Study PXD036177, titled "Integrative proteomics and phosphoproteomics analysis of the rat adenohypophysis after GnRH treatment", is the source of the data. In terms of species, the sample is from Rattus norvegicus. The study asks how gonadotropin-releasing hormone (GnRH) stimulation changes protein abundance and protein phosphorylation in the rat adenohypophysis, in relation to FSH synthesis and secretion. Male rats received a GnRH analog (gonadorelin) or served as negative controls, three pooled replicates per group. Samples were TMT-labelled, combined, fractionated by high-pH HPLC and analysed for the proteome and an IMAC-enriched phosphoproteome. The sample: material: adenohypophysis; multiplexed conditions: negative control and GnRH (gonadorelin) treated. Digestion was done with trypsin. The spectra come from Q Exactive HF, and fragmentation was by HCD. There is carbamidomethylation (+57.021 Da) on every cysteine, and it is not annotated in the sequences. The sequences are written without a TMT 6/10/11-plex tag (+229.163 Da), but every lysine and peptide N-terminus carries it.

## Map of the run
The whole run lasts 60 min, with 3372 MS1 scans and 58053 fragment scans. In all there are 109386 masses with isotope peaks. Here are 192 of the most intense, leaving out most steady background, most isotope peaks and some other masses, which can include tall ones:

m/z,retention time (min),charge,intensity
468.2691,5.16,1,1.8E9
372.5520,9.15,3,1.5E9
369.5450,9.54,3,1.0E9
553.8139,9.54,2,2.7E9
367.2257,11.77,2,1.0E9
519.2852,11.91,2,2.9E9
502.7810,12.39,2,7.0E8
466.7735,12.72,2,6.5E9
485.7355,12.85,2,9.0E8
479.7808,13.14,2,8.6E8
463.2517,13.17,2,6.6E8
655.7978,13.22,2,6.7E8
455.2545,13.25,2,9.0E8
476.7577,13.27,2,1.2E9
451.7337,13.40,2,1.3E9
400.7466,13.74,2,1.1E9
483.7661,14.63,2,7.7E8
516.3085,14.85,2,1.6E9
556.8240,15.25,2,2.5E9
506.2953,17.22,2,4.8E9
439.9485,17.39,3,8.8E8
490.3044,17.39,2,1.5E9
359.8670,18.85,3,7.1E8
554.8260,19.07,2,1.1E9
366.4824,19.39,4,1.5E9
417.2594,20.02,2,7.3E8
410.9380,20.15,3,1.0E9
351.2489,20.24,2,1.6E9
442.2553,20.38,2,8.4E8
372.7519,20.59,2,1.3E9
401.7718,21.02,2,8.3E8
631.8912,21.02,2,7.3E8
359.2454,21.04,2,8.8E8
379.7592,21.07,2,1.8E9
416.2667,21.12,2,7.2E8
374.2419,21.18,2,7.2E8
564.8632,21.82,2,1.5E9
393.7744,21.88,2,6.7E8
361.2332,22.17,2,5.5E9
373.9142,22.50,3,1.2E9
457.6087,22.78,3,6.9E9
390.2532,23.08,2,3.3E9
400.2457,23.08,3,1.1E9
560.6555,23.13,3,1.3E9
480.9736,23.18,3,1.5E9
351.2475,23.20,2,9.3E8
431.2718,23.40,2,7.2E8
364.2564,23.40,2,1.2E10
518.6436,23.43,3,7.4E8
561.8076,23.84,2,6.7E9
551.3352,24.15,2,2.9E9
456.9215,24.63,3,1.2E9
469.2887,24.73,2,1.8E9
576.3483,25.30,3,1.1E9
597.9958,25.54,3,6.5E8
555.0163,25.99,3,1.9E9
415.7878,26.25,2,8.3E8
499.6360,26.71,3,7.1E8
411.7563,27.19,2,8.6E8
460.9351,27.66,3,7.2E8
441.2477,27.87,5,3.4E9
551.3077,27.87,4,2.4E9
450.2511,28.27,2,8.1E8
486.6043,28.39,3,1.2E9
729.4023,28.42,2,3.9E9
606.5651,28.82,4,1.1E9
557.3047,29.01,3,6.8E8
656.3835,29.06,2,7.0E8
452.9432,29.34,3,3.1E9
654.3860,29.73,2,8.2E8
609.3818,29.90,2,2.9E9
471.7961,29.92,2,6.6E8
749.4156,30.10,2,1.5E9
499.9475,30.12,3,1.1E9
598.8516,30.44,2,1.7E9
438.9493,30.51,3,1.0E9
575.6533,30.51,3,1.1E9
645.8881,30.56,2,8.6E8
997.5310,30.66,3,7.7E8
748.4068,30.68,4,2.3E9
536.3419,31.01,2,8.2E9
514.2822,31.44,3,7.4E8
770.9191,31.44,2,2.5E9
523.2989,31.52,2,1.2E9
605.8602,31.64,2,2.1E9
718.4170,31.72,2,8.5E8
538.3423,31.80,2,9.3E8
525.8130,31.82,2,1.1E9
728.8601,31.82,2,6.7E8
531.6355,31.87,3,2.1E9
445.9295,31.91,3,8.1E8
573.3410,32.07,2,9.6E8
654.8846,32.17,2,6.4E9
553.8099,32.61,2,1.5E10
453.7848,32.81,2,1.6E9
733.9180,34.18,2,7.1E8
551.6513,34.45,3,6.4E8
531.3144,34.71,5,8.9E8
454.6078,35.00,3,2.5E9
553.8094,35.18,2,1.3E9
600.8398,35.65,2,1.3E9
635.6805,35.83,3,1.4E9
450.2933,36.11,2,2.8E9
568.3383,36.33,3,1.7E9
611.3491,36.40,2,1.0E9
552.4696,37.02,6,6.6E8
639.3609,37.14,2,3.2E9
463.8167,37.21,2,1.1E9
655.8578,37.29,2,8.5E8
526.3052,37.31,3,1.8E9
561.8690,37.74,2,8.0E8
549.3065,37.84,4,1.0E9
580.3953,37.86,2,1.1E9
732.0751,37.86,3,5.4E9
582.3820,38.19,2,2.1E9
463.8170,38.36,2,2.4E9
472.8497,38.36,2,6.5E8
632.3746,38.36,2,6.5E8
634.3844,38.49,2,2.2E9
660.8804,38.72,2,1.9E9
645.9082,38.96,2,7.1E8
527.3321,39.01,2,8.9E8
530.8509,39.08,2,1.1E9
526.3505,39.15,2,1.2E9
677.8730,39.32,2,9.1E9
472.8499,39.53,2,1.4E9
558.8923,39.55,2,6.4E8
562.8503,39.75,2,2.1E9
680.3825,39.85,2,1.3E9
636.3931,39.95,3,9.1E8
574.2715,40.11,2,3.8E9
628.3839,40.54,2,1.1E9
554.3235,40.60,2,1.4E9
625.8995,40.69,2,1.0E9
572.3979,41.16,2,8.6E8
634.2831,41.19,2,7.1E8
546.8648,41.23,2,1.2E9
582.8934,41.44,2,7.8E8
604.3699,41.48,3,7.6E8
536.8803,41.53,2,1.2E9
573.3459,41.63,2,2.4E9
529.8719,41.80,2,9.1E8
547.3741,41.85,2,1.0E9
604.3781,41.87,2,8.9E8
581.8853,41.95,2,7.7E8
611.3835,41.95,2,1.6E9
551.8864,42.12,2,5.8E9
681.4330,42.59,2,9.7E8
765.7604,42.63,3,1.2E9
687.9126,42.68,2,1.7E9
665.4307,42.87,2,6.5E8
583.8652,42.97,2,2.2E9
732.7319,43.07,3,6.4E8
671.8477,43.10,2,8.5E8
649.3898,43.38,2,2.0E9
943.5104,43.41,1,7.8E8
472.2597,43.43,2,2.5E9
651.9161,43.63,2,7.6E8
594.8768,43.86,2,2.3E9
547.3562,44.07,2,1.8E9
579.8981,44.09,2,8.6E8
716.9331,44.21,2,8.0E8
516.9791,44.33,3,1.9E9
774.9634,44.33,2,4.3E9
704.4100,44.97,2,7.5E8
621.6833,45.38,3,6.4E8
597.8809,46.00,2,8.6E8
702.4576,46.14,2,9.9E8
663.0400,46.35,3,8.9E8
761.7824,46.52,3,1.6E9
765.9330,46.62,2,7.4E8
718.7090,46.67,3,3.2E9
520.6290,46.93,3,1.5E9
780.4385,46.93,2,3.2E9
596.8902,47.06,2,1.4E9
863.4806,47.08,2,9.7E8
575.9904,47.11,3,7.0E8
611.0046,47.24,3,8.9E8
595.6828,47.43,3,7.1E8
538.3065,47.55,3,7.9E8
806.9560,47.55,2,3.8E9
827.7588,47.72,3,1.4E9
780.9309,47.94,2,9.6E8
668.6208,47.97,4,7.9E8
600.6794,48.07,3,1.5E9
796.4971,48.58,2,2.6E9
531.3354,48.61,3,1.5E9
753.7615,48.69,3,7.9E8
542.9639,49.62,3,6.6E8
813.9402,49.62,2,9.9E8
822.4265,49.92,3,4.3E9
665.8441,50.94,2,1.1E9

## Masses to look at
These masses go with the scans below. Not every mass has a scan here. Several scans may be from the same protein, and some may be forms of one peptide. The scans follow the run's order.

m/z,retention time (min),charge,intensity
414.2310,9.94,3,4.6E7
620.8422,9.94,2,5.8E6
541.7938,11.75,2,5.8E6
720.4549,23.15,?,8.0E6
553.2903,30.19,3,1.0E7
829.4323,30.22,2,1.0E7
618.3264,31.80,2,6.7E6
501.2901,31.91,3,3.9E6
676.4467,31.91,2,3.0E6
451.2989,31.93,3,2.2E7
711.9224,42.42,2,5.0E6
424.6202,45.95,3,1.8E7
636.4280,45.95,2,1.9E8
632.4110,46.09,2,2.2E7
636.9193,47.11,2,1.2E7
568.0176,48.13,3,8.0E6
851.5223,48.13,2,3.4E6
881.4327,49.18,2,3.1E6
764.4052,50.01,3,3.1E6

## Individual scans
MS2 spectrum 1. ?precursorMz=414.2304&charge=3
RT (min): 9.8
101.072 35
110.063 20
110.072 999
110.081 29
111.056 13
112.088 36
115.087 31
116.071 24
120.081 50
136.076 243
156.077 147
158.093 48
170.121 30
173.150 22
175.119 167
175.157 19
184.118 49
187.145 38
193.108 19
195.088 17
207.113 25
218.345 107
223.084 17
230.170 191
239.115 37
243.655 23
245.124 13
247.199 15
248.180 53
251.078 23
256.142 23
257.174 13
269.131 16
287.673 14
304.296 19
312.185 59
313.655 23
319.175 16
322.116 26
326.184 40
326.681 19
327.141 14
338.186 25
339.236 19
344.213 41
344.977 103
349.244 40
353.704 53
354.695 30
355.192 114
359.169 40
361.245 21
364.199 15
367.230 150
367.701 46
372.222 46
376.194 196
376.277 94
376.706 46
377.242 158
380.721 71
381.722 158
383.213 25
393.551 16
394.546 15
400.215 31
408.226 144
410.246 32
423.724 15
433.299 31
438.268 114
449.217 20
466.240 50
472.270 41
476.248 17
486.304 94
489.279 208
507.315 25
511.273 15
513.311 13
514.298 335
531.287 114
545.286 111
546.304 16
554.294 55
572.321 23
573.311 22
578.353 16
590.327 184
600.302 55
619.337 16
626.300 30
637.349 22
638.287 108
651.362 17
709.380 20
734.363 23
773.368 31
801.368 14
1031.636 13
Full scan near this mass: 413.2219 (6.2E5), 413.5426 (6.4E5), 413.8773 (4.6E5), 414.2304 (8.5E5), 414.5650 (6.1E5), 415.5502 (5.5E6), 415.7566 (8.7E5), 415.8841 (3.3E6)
Best hit: FHHTIGGSR, probability 99%
Peak assignments:
110.072  imm. H
112.088  imm. R-NH3
120.081  imm. F
158.093  y1-NH3
175.119  y1
230.170  intact tag
239.115  int. HT
245.124  y2-NH3
319.175  y3
326.184  b3++
349.244  a1
355.192  y7-H2O++
359.169  y4-NH3
364.199  y7++
367.701  b4-H2O++
376.194  y4
376.706  b4++
377.242  b1
408.226  p-H2O+++
423.724  y8-H2O++
486.304  a2
489.279  y5
514.298  b2
572.321  y6-H2O
590.327  y6
651.362  b3
709.380  y7-H2O

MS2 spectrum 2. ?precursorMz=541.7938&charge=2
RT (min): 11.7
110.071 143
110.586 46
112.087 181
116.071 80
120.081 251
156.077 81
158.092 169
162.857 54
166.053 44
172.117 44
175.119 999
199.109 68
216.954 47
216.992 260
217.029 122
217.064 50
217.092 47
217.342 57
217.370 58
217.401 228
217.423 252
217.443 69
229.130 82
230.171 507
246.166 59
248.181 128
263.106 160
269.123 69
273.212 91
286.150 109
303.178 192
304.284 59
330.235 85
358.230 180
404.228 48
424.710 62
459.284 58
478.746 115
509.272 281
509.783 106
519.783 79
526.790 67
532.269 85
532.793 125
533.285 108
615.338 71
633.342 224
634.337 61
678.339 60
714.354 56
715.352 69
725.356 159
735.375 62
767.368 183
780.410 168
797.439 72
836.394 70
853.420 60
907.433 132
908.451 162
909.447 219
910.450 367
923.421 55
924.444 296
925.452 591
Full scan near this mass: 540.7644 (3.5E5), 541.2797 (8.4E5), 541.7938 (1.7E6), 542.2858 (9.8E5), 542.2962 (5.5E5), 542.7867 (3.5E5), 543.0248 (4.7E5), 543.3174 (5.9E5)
Best hit: QTSSFQR, probability 60%; alternatively anything else, probability 40%
Peak assignments:
112.087  imm. R-NH3
120.081  imm. F
158.092  y1-NH3
175.119  y1
230.171  intact tag
286.150  y2-NH3
303.178  y2
330.235  a1
358.230  b1
459.284  b2
532.793  p-H2O++
533.285  p-NH3++
615.338  b4-H2O
633.342  b4
725.356  y6
780.410  b5

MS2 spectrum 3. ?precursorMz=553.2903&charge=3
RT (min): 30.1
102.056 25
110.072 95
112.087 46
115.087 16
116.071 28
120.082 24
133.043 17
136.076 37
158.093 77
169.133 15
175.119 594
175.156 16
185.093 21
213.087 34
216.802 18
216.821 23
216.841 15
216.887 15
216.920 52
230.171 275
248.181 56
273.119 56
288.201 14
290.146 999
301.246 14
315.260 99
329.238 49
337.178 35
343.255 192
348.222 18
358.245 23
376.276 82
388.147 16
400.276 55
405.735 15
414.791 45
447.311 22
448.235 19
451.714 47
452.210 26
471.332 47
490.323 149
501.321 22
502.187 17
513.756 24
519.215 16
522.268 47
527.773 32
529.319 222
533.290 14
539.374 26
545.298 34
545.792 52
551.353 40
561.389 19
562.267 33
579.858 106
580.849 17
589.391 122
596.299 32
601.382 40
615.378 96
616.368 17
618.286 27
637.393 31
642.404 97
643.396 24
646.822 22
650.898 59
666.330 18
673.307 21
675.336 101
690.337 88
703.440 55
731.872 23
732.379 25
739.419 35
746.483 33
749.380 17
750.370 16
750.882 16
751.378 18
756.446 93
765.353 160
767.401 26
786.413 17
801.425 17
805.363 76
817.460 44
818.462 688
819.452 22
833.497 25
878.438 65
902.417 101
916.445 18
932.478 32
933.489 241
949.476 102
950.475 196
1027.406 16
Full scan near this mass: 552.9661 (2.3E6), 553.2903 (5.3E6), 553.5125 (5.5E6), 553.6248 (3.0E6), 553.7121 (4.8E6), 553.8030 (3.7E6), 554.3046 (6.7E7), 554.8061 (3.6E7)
Best hit: VAELNPDQNCIR, probability 99%
Peak assignments:
102.056  imm. E
112.087  imm. R-NH3
133.043  imm. C(cam)
158.093  y1-NH3
175.119  y1
230.171  intact tag
288.201  y2
301.246  a1
329.238  b1
400.276  b2
448.235  y3
451.714  y7++
501.321  a3
529.319  b3
642.404  b4
673.307  y5-NH3
690.337  y5
739.419  b5-NH3
756.446  b5
805.363  y6
902.417  y7

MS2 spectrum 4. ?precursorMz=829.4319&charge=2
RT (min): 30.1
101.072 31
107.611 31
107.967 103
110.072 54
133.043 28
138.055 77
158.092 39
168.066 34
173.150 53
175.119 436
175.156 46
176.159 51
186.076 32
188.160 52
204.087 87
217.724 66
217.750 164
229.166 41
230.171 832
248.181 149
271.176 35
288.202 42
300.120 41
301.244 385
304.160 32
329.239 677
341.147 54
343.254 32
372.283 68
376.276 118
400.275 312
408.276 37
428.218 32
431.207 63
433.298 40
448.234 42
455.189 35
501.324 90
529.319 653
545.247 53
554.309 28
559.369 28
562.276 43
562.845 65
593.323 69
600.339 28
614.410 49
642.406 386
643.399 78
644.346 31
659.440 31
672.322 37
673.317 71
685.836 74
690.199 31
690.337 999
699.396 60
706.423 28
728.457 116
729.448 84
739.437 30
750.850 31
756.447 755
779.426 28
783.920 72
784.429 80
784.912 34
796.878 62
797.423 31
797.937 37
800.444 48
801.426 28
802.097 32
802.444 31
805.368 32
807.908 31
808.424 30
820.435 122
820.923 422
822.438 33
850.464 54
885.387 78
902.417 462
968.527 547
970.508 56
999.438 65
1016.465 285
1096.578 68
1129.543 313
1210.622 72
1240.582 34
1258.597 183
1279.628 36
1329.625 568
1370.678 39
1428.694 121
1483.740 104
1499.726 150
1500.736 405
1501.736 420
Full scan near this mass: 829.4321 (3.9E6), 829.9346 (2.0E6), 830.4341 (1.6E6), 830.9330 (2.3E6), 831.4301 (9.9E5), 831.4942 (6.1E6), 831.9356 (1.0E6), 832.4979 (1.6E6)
Same neutral mass as scan 3, in a different charge state and at about the same time. Recurring here: scan 3's b4, b5, y1, y2, y3, y5, y6 and y7.
Best hit: VAELNPDQNCIR, probability 99%
Peak assignments:
101.072  imm. Q
133.043  imm. C(cam)
158.092  y1-NH3
175.119  y1
230.171  intact tag
271.176  y2-NH3
288.202  y2
301.244  a1
329.239  b1
341.147  int. PDQ
372.283  a2
400.275  b2
428.218  int. AELN
431.207  y3-NH3
448.234  y3
455.189  int. NPDQ
501.324  a3
529.319  b3
545.247  y4-NH3
562.276  y4
614.410  a4
642.406  b4
690.337  y5
756.447  b5
805.368  y6
820.923  p-NH3++
885.387  y7-NH3
902.417  y7
968.527  b7
999.438  y8-NH3
1016.465  y8
1096.578  b8
1129.543  y9
1210.622  b9
1240.582  y10-H2O
1258.597  y10
1329.625  y11
1483.740  b11

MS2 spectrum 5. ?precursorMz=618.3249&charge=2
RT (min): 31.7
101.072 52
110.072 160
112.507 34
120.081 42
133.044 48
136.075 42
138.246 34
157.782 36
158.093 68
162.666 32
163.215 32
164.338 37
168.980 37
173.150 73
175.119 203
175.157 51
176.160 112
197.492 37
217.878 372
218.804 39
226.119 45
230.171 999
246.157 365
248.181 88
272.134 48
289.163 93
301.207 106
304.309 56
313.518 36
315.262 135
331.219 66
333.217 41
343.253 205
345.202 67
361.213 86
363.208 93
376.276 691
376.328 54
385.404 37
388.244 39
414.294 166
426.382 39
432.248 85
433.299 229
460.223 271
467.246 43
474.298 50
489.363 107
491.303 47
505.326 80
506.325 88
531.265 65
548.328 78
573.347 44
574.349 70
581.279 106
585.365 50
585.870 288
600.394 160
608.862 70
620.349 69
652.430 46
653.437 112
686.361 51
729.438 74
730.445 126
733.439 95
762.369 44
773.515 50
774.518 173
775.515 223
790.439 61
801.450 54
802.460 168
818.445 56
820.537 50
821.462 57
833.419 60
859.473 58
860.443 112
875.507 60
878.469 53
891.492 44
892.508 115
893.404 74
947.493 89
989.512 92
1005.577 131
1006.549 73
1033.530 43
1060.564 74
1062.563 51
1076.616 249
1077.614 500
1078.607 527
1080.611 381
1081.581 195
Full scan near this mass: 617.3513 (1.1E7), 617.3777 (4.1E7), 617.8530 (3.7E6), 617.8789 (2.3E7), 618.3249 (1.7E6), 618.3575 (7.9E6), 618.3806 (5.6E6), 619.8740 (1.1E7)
Best hit: LMLCAENR, probability 90%
Peak assignments:
133.044  imm. C(cam)
158.093  y1-NH3
175.119  y1
230.171  intact tag
272.134  y2-NH3
289.163  y2
315.262  a1
343.253  b1
474.298  b2
762.369  y6
818.445  b5
893.404  y7
947.493  b6

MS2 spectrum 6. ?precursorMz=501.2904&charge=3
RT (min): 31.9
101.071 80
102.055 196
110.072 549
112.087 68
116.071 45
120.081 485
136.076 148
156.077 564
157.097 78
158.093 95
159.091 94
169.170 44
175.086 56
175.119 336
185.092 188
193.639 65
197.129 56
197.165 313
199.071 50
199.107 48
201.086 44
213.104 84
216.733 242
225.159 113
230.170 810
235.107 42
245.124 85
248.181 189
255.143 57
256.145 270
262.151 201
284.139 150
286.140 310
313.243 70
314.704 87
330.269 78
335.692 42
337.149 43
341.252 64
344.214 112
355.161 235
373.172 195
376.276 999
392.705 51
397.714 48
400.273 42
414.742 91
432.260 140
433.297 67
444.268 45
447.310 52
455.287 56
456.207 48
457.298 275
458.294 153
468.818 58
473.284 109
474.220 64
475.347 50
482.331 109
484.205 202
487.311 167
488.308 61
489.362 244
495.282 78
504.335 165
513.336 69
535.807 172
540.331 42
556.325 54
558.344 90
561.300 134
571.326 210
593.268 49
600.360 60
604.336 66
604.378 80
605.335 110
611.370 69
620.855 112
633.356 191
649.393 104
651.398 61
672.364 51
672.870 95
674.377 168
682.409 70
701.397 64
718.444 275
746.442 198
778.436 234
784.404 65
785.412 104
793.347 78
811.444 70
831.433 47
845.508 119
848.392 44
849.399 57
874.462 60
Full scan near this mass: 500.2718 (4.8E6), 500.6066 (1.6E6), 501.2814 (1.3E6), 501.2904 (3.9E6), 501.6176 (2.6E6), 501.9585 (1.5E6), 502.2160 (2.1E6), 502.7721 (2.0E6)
Best hit: RLEAELEAVSR, probability 99%
Peak assignments:
102.055  imm. E
112.087  imm. R-NH3
158.093  y1-NH3
175.119  y1
193.639  b1++
230.170  intact tag
245.124  y2-NH3
262.151  y2
314.704  b3++
414.742  b5++
432.260  y4
482.331  b2-NH3
495.282  p-H2O+++
535.807  b7++
561.300  y5
571.326  b8++
611.370  b3-NH3
620.855  b9++
674.377  y6
682.409  b4-NH3
785.412  y7-H2O
811.444  b5-NH3
874.462  y8

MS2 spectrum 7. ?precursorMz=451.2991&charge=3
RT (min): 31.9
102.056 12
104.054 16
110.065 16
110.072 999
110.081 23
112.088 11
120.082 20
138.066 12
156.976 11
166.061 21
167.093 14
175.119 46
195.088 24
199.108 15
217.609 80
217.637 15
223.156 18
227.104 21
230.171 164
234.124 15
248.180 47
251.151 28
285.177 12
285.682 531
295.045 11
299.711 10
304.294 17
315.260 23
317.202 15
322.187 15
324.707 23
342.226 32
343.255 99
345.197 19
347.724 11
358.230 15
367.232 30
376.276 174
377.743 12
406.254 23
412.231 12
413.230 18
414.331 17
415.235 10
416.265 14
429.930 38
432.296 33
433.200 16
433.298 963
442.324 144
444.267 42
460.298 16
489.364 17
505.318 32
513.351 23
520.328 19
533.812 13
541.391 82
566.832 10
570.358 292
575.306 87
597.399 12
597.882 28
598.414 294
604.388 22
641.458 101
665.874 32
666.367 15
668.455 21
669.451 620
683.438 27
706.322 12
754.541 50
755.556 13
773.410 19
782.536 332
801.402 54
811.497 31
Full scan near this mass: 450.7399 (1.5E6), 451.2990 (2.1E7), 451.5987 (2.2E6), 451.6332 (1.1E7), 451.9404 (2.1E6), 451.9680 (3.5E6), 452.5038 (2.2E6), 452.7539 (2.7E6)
Best hit: LVVGALHGK, probability 99%
Peak assignments:
110.072  imm. H
167.093  int. HG-CO
195.088  int. HG
223.156  int. LH-CO
230.171  intact tag
251.151  int. LH
285.682  y3++
315.260  a1
322.187  int. ALH
342.226  y4++
343.255  b1
376.276  y1
377.743  y5++
406.254  y6++
414.331  a2
433.298  y2
442.324  b2
460.298  b7++
505.318  y8++
541.391  b3
570.358  y3
598.414  b4
641.458  a5
669.451  b5
683.438  y4
754.541  a6
782.536  b6
811.497  y6

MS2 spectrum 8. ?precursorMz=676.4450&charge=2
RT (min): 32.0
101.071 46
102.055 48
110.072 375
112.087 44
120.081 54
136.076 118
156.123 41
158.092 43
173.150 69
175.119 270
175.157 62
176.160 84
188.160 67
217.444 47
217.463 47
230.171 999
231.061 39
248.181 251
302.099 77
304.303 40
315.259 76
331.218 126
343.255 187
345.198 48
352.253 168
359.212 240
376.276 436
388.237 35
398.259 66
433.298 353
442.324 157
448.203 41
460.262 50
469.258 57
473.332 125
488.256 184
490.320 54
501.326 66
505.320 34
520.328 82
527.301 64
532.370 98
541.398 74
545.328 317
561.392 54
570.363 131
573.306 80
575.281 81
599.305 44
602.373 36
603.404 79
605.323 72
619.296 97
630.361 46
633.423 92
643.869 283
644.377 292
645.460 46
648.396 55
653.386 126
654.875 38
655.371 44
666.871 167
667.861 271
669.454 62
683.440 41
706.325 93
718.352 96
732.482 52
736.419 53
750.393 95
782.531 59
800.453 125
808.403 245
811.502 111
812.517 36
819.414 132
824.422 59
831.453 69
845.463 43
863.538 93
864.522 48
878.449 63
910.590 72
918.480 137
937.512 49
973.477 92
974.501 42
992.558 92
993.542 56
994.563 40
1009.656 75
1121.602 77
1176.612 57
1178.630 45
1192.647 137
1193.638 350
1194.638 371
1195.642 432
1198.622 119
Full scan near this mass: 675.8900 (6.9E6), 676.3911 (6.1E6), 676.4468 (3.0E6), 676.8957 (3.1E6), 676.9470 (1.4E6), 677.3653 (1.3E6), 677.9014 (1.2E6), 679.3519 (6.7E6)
The same neutral mass as scan 7, in a different charge state and at about the same time. The peaks in common include that scan's b5, b6, y1, y2, y3, y4, y6 and y8++.
Best hit: LVVGALHGK, probability 99%
Peak assignments:
110.072  imm. H
230.171  intact tag
315.259  a1
343.255  b1
376.276  y1
433.298  y2
442.324  b2
505.320  y8++
541.398  b3
570.363  y3
669.454  b5
683.440  y4
782.531  b6
811.502  y6
Likely also present: ELYDAGVK (2+, m/z 676.90): y3 532.370, y4 603.404, b4 750.393, b6 878.449

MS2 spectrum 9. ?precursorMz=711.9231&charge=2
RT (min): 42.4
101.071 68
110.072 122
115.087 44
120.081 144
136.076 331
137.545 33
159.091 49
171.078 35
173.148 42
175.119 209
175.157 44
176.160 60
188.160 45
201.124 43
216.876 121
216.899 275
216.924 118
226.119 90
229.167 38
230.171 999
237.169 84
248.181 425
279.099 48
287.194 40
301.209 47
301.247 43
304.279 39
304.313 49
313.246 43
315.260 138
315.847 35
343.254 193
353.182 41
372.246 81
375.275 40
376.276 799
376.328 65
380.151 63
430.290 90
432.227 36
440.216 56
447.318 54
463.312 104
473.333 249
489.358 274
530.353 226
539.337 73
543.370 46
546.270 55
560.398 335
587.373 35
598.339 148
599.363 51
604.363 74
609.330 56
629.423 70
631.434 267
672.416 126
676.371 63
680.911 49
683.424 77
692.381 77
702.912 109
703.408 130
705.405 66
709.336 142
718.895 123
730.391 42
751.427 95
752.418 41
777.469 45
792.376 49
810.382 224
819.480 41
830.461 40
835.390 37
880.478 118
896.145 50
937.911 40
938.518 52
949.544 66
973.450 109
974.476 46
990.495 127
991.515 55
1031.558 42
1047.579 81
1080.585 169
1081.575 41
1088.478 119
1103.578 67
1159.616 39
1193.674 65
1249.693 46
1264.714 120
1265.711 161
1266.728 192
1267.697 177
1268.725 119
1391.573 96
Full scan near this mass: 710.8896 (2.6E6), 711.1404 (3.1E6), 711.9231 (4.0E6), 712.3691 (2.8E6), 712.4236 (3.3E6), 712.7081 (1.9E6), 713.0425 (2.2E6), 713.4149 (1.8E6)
Best hit: ISLEFNNK, probability 99%
Peak assignments:
120.081  imm. F
230.171  intact tag
315.260  a1
343.254  b1
376.276  y1
430.290  b2
432.227  y5-NH3++
543.370  b3
604.363  y3
672.416  b4
702.912  p-H2O++
703.408  p-NH3++
751.427  y4
819.480  b5
880.478  y5
1047.579  b7
1080.585  y7
Likely also present: SDGGYTYDTSDLAAIK (3+, m/z 712.37): y2 489.358, b4 546.270, y3 560.398, y4 631.434, b5 709.336, b6 810.382, b7 973.450, b8 1088.478, b11 1391.573

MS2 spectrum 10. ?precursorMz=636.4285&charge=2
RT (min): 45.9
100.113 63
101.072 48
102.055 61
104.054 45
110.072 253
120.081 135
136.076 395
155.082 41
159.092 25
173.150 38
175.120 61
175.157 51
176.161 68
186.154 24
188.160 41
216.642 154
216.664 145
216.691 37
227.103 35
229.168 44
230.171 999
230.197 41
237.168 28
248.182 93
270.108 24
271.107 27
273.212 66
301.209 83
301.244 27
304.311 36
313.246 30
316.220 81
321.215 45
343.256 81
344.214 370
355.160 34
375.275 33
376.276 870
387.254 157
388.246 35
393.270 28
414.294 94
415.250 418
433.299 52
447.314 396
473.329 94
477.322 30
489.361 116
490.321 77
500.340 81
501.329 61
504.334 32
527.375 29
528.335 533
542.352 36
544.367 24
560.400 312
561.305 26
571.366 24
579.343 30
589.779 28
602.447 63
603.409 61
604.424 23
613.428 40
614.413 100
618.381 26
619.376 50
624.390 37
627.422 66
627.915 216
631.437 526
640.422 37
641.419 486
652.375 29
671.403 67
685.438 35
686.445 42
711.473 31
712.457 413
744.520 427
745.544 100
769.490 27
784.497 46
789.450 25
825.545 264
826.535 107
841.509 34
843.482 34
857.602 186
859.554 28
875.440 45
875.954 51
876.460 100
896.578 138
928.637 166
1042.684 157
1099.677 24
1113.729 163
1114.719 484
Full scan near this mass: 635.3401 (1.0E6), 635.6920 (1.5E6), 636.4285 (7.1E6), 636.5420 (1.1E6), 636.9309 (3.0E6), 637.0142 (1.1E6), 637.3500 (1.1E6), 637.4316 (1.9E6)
Best hit: NALLALAK, probability 99%
Peak assignments:
230.171  intact tag
316.220  y4++
344.214  b1
376.276  y1
387.254  a2
415.250  b2
447.314  y2
500.340  a3
528.335  b3
560.400  y3
613.428  y4-H2O
614.413  y4-NH3
624.390  b4-NH3
627.422  p-H2O++
627.915  p-NH3++
631.437  y4
641.419  b4
712.457  b5
744.520  y5
825.545  b6
857.602  y6
896.578  b7
928.637  y7

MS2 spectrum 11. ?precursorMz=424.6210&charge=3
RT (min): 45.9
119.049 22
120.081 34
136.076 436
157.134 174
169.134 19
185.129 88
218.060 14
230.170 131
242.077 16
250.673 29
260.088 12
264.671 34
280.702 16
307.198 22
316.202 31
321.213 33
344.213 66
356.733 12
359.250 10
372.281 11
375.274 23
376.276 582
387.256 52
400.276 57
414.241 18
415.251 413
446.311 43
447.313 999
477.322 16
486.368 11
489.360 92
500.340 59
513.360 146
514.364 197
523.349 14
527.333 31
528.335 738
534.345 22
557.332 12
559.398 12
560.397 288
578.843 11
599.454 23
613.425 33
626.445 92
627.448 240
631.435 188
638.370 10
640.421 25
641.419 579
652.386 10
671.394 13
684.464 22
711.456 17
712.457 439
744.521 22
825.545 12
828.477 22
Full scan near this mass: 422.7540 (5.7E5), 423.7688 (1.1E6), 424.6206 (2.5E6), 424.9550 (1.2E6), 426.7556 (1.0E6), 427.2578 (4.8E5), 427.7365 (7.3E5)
Same neutral mass as scan 10, in a different charge state and at about the same time. The peaks in common include scan 10's b4, b5, b6, y1, y2, y3, y4 and y5.
Best hit: NALLALAK, probability 99%
Peak assignments:
157.134  int. AL-CO
185.129  int. AL
230.170  intact tag
280.702  y3++
344.213  b1
359.250  y1-NH3
376.276  y1
387.256  a2
415.251  b2
447.313  y2
500.340  a3
528.335  b3
560.397  y3
613.425  y4-H2O
631.435  y4
641.419  b4
684.464  a5
712.457  b5
744.521  y5
825.545  b6

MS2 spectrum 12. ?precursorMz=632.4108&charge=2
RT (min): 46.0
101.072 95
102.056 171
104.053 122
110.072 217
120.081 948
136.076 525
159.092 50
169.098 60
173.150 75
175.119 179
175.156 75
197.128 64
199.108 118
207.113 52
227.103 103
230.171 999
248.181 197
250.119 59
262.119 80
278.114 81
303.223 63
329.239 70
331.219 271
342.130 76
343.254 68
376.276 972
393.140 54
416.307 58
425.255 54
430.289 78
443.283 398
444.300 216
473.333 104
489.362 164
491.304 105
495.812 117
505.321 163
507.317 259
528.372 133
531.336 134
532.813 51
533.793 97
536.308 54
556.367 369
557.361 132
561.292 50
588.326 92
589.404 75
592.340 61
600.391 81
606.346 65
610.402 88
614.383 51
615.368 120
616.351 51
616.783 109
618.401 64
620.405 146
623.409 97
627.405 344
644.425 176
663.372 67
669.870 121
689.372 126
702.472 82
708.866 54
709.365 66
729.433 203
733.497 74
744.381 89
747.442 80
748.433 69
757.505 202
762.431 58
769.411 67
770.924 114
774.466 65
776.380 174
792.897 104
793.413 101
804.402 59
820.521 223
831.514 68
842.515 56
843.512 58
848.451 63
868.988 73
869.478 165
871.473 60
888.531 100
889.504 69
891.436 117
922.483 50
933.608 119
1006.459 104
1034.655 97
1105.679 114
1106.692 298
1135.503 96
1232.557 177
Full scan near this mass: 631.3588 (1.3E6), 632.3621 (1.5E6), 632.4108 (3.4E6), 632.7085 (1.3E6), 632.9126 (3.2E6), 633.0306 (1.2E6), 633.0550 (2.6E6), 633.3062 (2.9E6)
Best hit: TISLIMK, probability 99%
Peak assignments:
104.053  imm. M
230.171  intact tag
303.223  a1
331.219  b1
376.276  y1
416.307  a2
444.300  b2
507.317  y2
531.336  b3
620.405  y3
623.409  p-H2O++
644.425  b4
733.497  y4
757.505  b5
820.521  y5
888.531  b6
933.608  y6

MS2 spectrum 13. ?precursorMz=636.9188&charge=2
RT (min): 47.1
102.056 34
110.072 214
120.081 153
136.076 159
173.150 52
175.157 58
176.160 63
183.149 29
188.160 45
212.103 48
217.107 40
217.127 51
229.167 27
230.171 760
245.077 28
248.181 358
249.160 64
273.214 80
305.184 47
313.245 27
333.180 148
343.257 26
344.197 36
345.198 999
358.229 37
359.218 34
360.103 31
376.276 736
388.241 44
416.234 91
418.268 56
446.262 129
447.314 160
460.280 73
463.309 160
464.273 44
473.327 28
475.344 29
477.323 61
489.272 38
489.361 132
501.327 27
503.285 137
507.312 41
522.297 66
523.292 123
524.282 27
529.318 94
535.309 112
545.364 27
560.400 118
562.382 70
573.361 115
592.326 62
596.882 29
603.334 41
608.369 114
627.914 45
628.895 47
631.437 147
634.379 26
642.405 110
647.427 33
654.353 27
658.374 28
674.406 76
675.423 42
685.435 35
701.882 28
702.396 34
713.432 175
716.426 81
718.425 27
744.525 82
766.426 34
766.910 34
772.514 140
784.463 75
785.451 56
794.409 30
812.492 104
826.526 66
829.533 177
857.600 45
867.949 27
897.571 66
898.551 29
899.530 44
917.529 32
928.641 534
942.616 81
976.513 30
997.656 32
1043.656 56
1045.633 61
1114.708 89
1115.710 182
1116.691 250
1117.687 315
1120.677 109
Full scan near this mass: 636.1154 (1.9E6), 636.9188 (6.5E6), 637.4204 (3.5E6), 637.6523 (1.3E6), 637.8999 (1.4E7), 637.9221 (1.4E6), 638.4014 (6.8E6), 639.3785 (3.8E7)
Relative to scan 10, this peptide measures about 0.98 Da heavier. Shared peaks include that scan's y1, y2, y3, y4, y5, y6 and y7. Moved by the same mass: that scan's b1 to 345.198, b2 to 416.234, b3 to 529.318, b4 to 642.405, b5 to 713.432.
Best hit: N(deam)ALLALAK, probability 99%
Peak assignments:
230.171  intact tag
345.198  b1
376.276  y1
388.241  a2
416.234  b2
447.314  y2
501.327  a3
529.318  b3
560.400  y3
627.914  p-H2O++
631.437  y4
642.405  b4
713.432  b5
744.525  y5
826.526  b6
857.600  y6
897.571  b7
928.641  y7

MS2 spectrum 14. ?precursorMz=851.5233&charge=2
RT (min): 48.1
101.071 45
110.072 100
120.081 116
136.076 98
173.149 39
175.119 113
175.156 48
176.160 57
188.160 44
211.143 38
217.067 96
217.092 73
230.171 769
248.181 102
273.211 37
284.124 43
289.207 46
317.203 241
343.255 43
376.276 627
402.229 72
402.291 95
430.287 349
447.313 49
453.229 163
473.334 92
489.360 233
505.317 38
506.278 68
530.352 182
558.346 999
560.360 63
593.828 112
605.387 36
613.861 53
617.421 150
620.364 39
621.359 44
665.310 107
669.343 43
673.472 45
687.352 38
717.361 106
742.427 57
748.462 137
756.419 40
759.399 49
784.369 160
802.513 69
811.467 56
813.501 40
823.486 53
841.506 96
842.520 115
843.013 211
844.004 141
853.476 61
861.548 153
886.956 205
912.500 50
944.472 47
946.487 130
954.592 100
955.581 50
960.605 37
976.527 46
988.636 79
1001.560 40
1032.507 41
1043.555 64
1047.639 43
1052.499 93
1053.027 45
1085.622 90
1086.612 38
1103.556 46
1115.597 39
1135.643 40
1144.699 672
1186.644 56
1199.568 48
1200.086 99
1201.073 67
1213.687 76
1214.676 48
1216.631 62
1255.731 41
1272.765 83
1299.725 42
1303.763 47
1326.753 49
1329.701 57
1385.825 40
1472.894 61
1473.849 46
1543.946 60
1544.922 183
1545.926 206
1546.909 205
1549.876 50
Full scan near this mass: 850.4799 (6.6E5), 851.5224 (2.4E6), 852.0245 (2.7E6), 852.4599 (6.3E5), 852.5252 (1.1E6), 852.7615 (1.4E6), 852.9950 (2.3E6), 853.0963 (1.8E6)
Best hit: SLQPSVLMQLK, probability 99%
Peak assignments:
101.071  imm. Q
230.171  intact tag
289.207  a1
317.203  b1
376.276  y1
402.291  a2
430.287  b2
489.360  y2
530.352  a3
558.346  b3
617.421  y3
742.427  b5
748.462  y4
813.501  a6
823.486  b6-H2O
841.506  b6
842.520  p-H2O++
843.013  p-NH3++
861.548  y5
954.592  b7
960.605  y6
1047.639  y7
1085.622  b8
1144.699  y8
1213.687  b9
1255.731  y9-NH3
1272.765  y9
1326.753  b10
1385.825  y10

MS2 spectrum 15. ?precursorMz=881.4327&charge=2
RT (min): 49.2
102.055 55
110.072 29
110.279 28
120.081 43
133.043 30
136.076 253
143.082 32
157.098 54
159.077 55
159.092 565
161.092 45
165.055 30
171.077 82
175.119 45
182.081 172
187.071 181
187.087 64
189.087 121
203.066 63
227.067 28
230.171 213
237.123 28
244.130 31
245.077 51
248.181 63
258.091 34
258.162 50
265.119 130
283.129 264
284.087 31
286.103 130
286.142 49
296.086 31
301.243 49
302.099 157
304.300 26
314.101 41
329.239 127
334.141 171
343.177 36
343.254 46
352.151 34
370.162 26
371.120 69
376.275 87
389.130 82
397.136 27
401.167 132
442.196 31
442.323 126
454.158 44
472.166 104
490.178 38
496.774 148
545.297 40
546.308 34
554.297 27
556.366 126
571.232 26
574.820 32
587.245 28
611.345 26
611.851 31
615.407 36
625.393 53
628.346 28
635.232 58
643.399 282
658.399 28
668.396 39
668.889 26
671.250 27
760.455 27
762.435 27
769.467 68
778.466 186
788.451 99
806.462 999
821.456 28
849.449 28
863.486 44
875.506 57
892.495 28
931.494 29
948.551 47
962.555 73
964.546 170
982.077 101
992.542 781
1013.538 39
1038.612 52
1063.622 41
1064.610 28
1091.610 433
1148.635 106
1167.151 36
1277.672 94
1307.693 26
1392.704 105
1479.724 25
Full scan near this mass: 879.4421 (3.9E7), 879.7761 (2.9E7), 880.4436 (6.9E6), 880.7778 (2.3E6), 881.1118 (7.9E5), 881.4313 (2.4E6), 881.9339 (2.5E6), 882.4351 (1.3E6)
Best hit: VLNSYWVGEDSTY, probability 99%
Peak assignments:
102.055  imm. E
136.076  imm. Y
157.098  int. VG
159.077  int. GE-CO
159.092  imm. W
161.092  int. ST-CO
171.077  int. ST-H2O
182.081  y1
187.071  int. GE
189.087  int. ST
203.066  int. DS
227.067  int. ED-H2O
230.171  intact tag
245.077  int. ED
265.119  y2-H2O
283.129  y2
284.087  int. GED-H2O
286.142  int. VGE
301.243  a1
302.099  int. GED
329.239  b1
343.177  int. WVG
352.151  y3-H2O
370.162  y3
389.130  int. GEDS
401.167  int. VGED
442.323  b2
556.366  b3
615.407  a4
625.393  b4-H2O
643.399  b4
671.250  y6
778.466  a5
788.451  b5-H2O
806.462  b5
964.546  a6
992.542  b6
1063.622  a7
1091.610  b7
1148.635  b8
1277.672  b9
1392.704  b10
1479.724  b11

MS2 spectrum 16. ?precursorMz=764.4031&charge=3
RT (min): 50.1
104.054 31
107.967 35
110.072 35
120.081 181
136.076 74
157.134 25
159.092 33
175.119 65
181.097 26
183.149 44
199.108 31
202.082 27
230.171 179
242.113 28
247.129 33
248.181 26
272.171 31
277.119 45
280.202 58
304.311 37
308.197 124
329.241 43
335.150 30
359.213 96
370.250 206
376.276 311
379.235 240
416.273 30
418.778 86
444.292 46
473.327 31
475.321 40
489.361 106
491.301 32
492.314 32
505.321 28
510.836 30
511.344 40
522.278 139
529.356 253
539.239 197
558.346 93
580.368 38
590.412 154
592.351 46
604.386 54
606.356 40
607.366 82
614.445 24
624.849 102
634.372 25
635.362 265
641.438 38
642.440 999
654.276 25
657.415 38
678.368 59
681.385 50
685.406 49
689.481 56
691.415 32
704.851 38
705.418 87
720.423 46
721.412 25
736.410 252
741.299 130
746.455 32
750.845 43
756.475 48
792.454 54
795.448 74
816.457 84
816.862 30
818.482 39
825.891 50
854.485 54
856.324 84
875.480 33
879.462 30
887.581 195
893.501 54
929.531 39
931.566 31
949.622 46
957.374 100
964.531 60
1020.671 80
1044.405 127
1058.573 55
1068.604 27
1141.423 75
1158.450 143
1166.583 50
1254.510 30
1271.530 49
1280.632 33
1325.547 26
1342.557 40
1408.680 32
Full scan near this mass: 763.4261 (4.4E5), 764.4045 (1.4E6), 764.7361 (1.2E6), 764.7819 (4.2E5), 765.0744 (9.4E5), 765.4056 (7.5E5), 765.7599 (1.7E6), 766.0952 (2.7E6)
Best hit: VSIIPPIALNSTDSDGFCR, probability 99%
Peak assignments:
120.081  imm. F
175.119  y1
230.171  intact tag
308.197  int. IPP
329.241  b1
335.150  y2
379.235  int. PPIA
416.273  b2
511.344  b3-H2O
529.356  b3
539.239  y4
614.445  a4
642.440  b4
741.299  y6
856.324  y7
949.622  b7
957.374  y8
1020.671  b8
1044.405  y9
1141.423  y10-NH3
1158.450  y10
1254.510  y11-NH3
1271.530  y11
1325.547  y12-NH3

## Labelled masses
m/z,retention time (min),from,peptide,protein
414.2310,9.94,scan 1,FHHTIGGSR,Rpl15
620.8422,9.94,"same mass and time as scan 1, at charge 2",FHHTIGGSR,Rpl15
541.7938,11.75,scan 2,QTSSFQR (uncertain),"Dgkh, if the peptide is right"
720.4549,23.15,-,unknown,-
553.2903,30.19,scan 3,VAELNPDQNCIR,Sqor
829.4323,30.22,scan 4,VAELNPDQNCIR,Sqor
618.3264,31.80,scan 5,LMLCAENR,Dgkh
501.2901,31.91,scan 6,RLEAELEAVSR,Clip2
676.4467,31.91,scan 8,LVVGALHGK,Commd5
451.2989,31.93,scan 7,LVVGALHGK,Commd5
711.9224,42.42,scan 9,ISLEFNNK,Dgkh
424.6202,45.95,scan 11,NALLALAK,Anxa1
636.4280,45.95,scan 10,NALLALAK,Anxa1
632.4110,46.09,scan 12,TISLIMK,Sqor
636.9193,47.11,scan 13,N(deam)ALLALAK,Anxa1
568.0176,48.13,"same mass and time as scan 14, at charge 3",SLQPSVLMQLK,Commd5
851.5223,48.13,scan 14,SLQPSVLMQLK,Commd5
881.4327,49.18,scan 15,VLNSYWVGEDSTY,Rpl15
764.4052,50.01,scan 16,VSIIPPIALNSTDSDGFCR,Dgkh

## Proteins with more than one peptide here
- Scans 1 and 15: 2 peptides of Large ribosomal subunit protein eL15 (Rpl15, P61314). These scans cover residues 115-127 and 180-188 of its 204 residues.
- Scans 3, 4 and 12: 2 peptides of Sulfide:quinone oxidoreductase, mitochondrial (Sqor, A0A9K3Y7D1). These scans cover residues 118-129 and 359-365 of its 450 residues.
- Scans 5, 9 and 16: 3 peptides of Diacylglycerol kinase (Dgkh, D3ZSZ6). These scans cover residues 327-334, 496-514 and 968-975 of its 1404 residues. Scan 2 may belong here too.
- Scans 7, 8 and 14: 2 peptides of COMM domain-containing protein 5 (Commd5, Q9ERR2). These scans cover residues 54-62 and 171-181 of its 224 residues.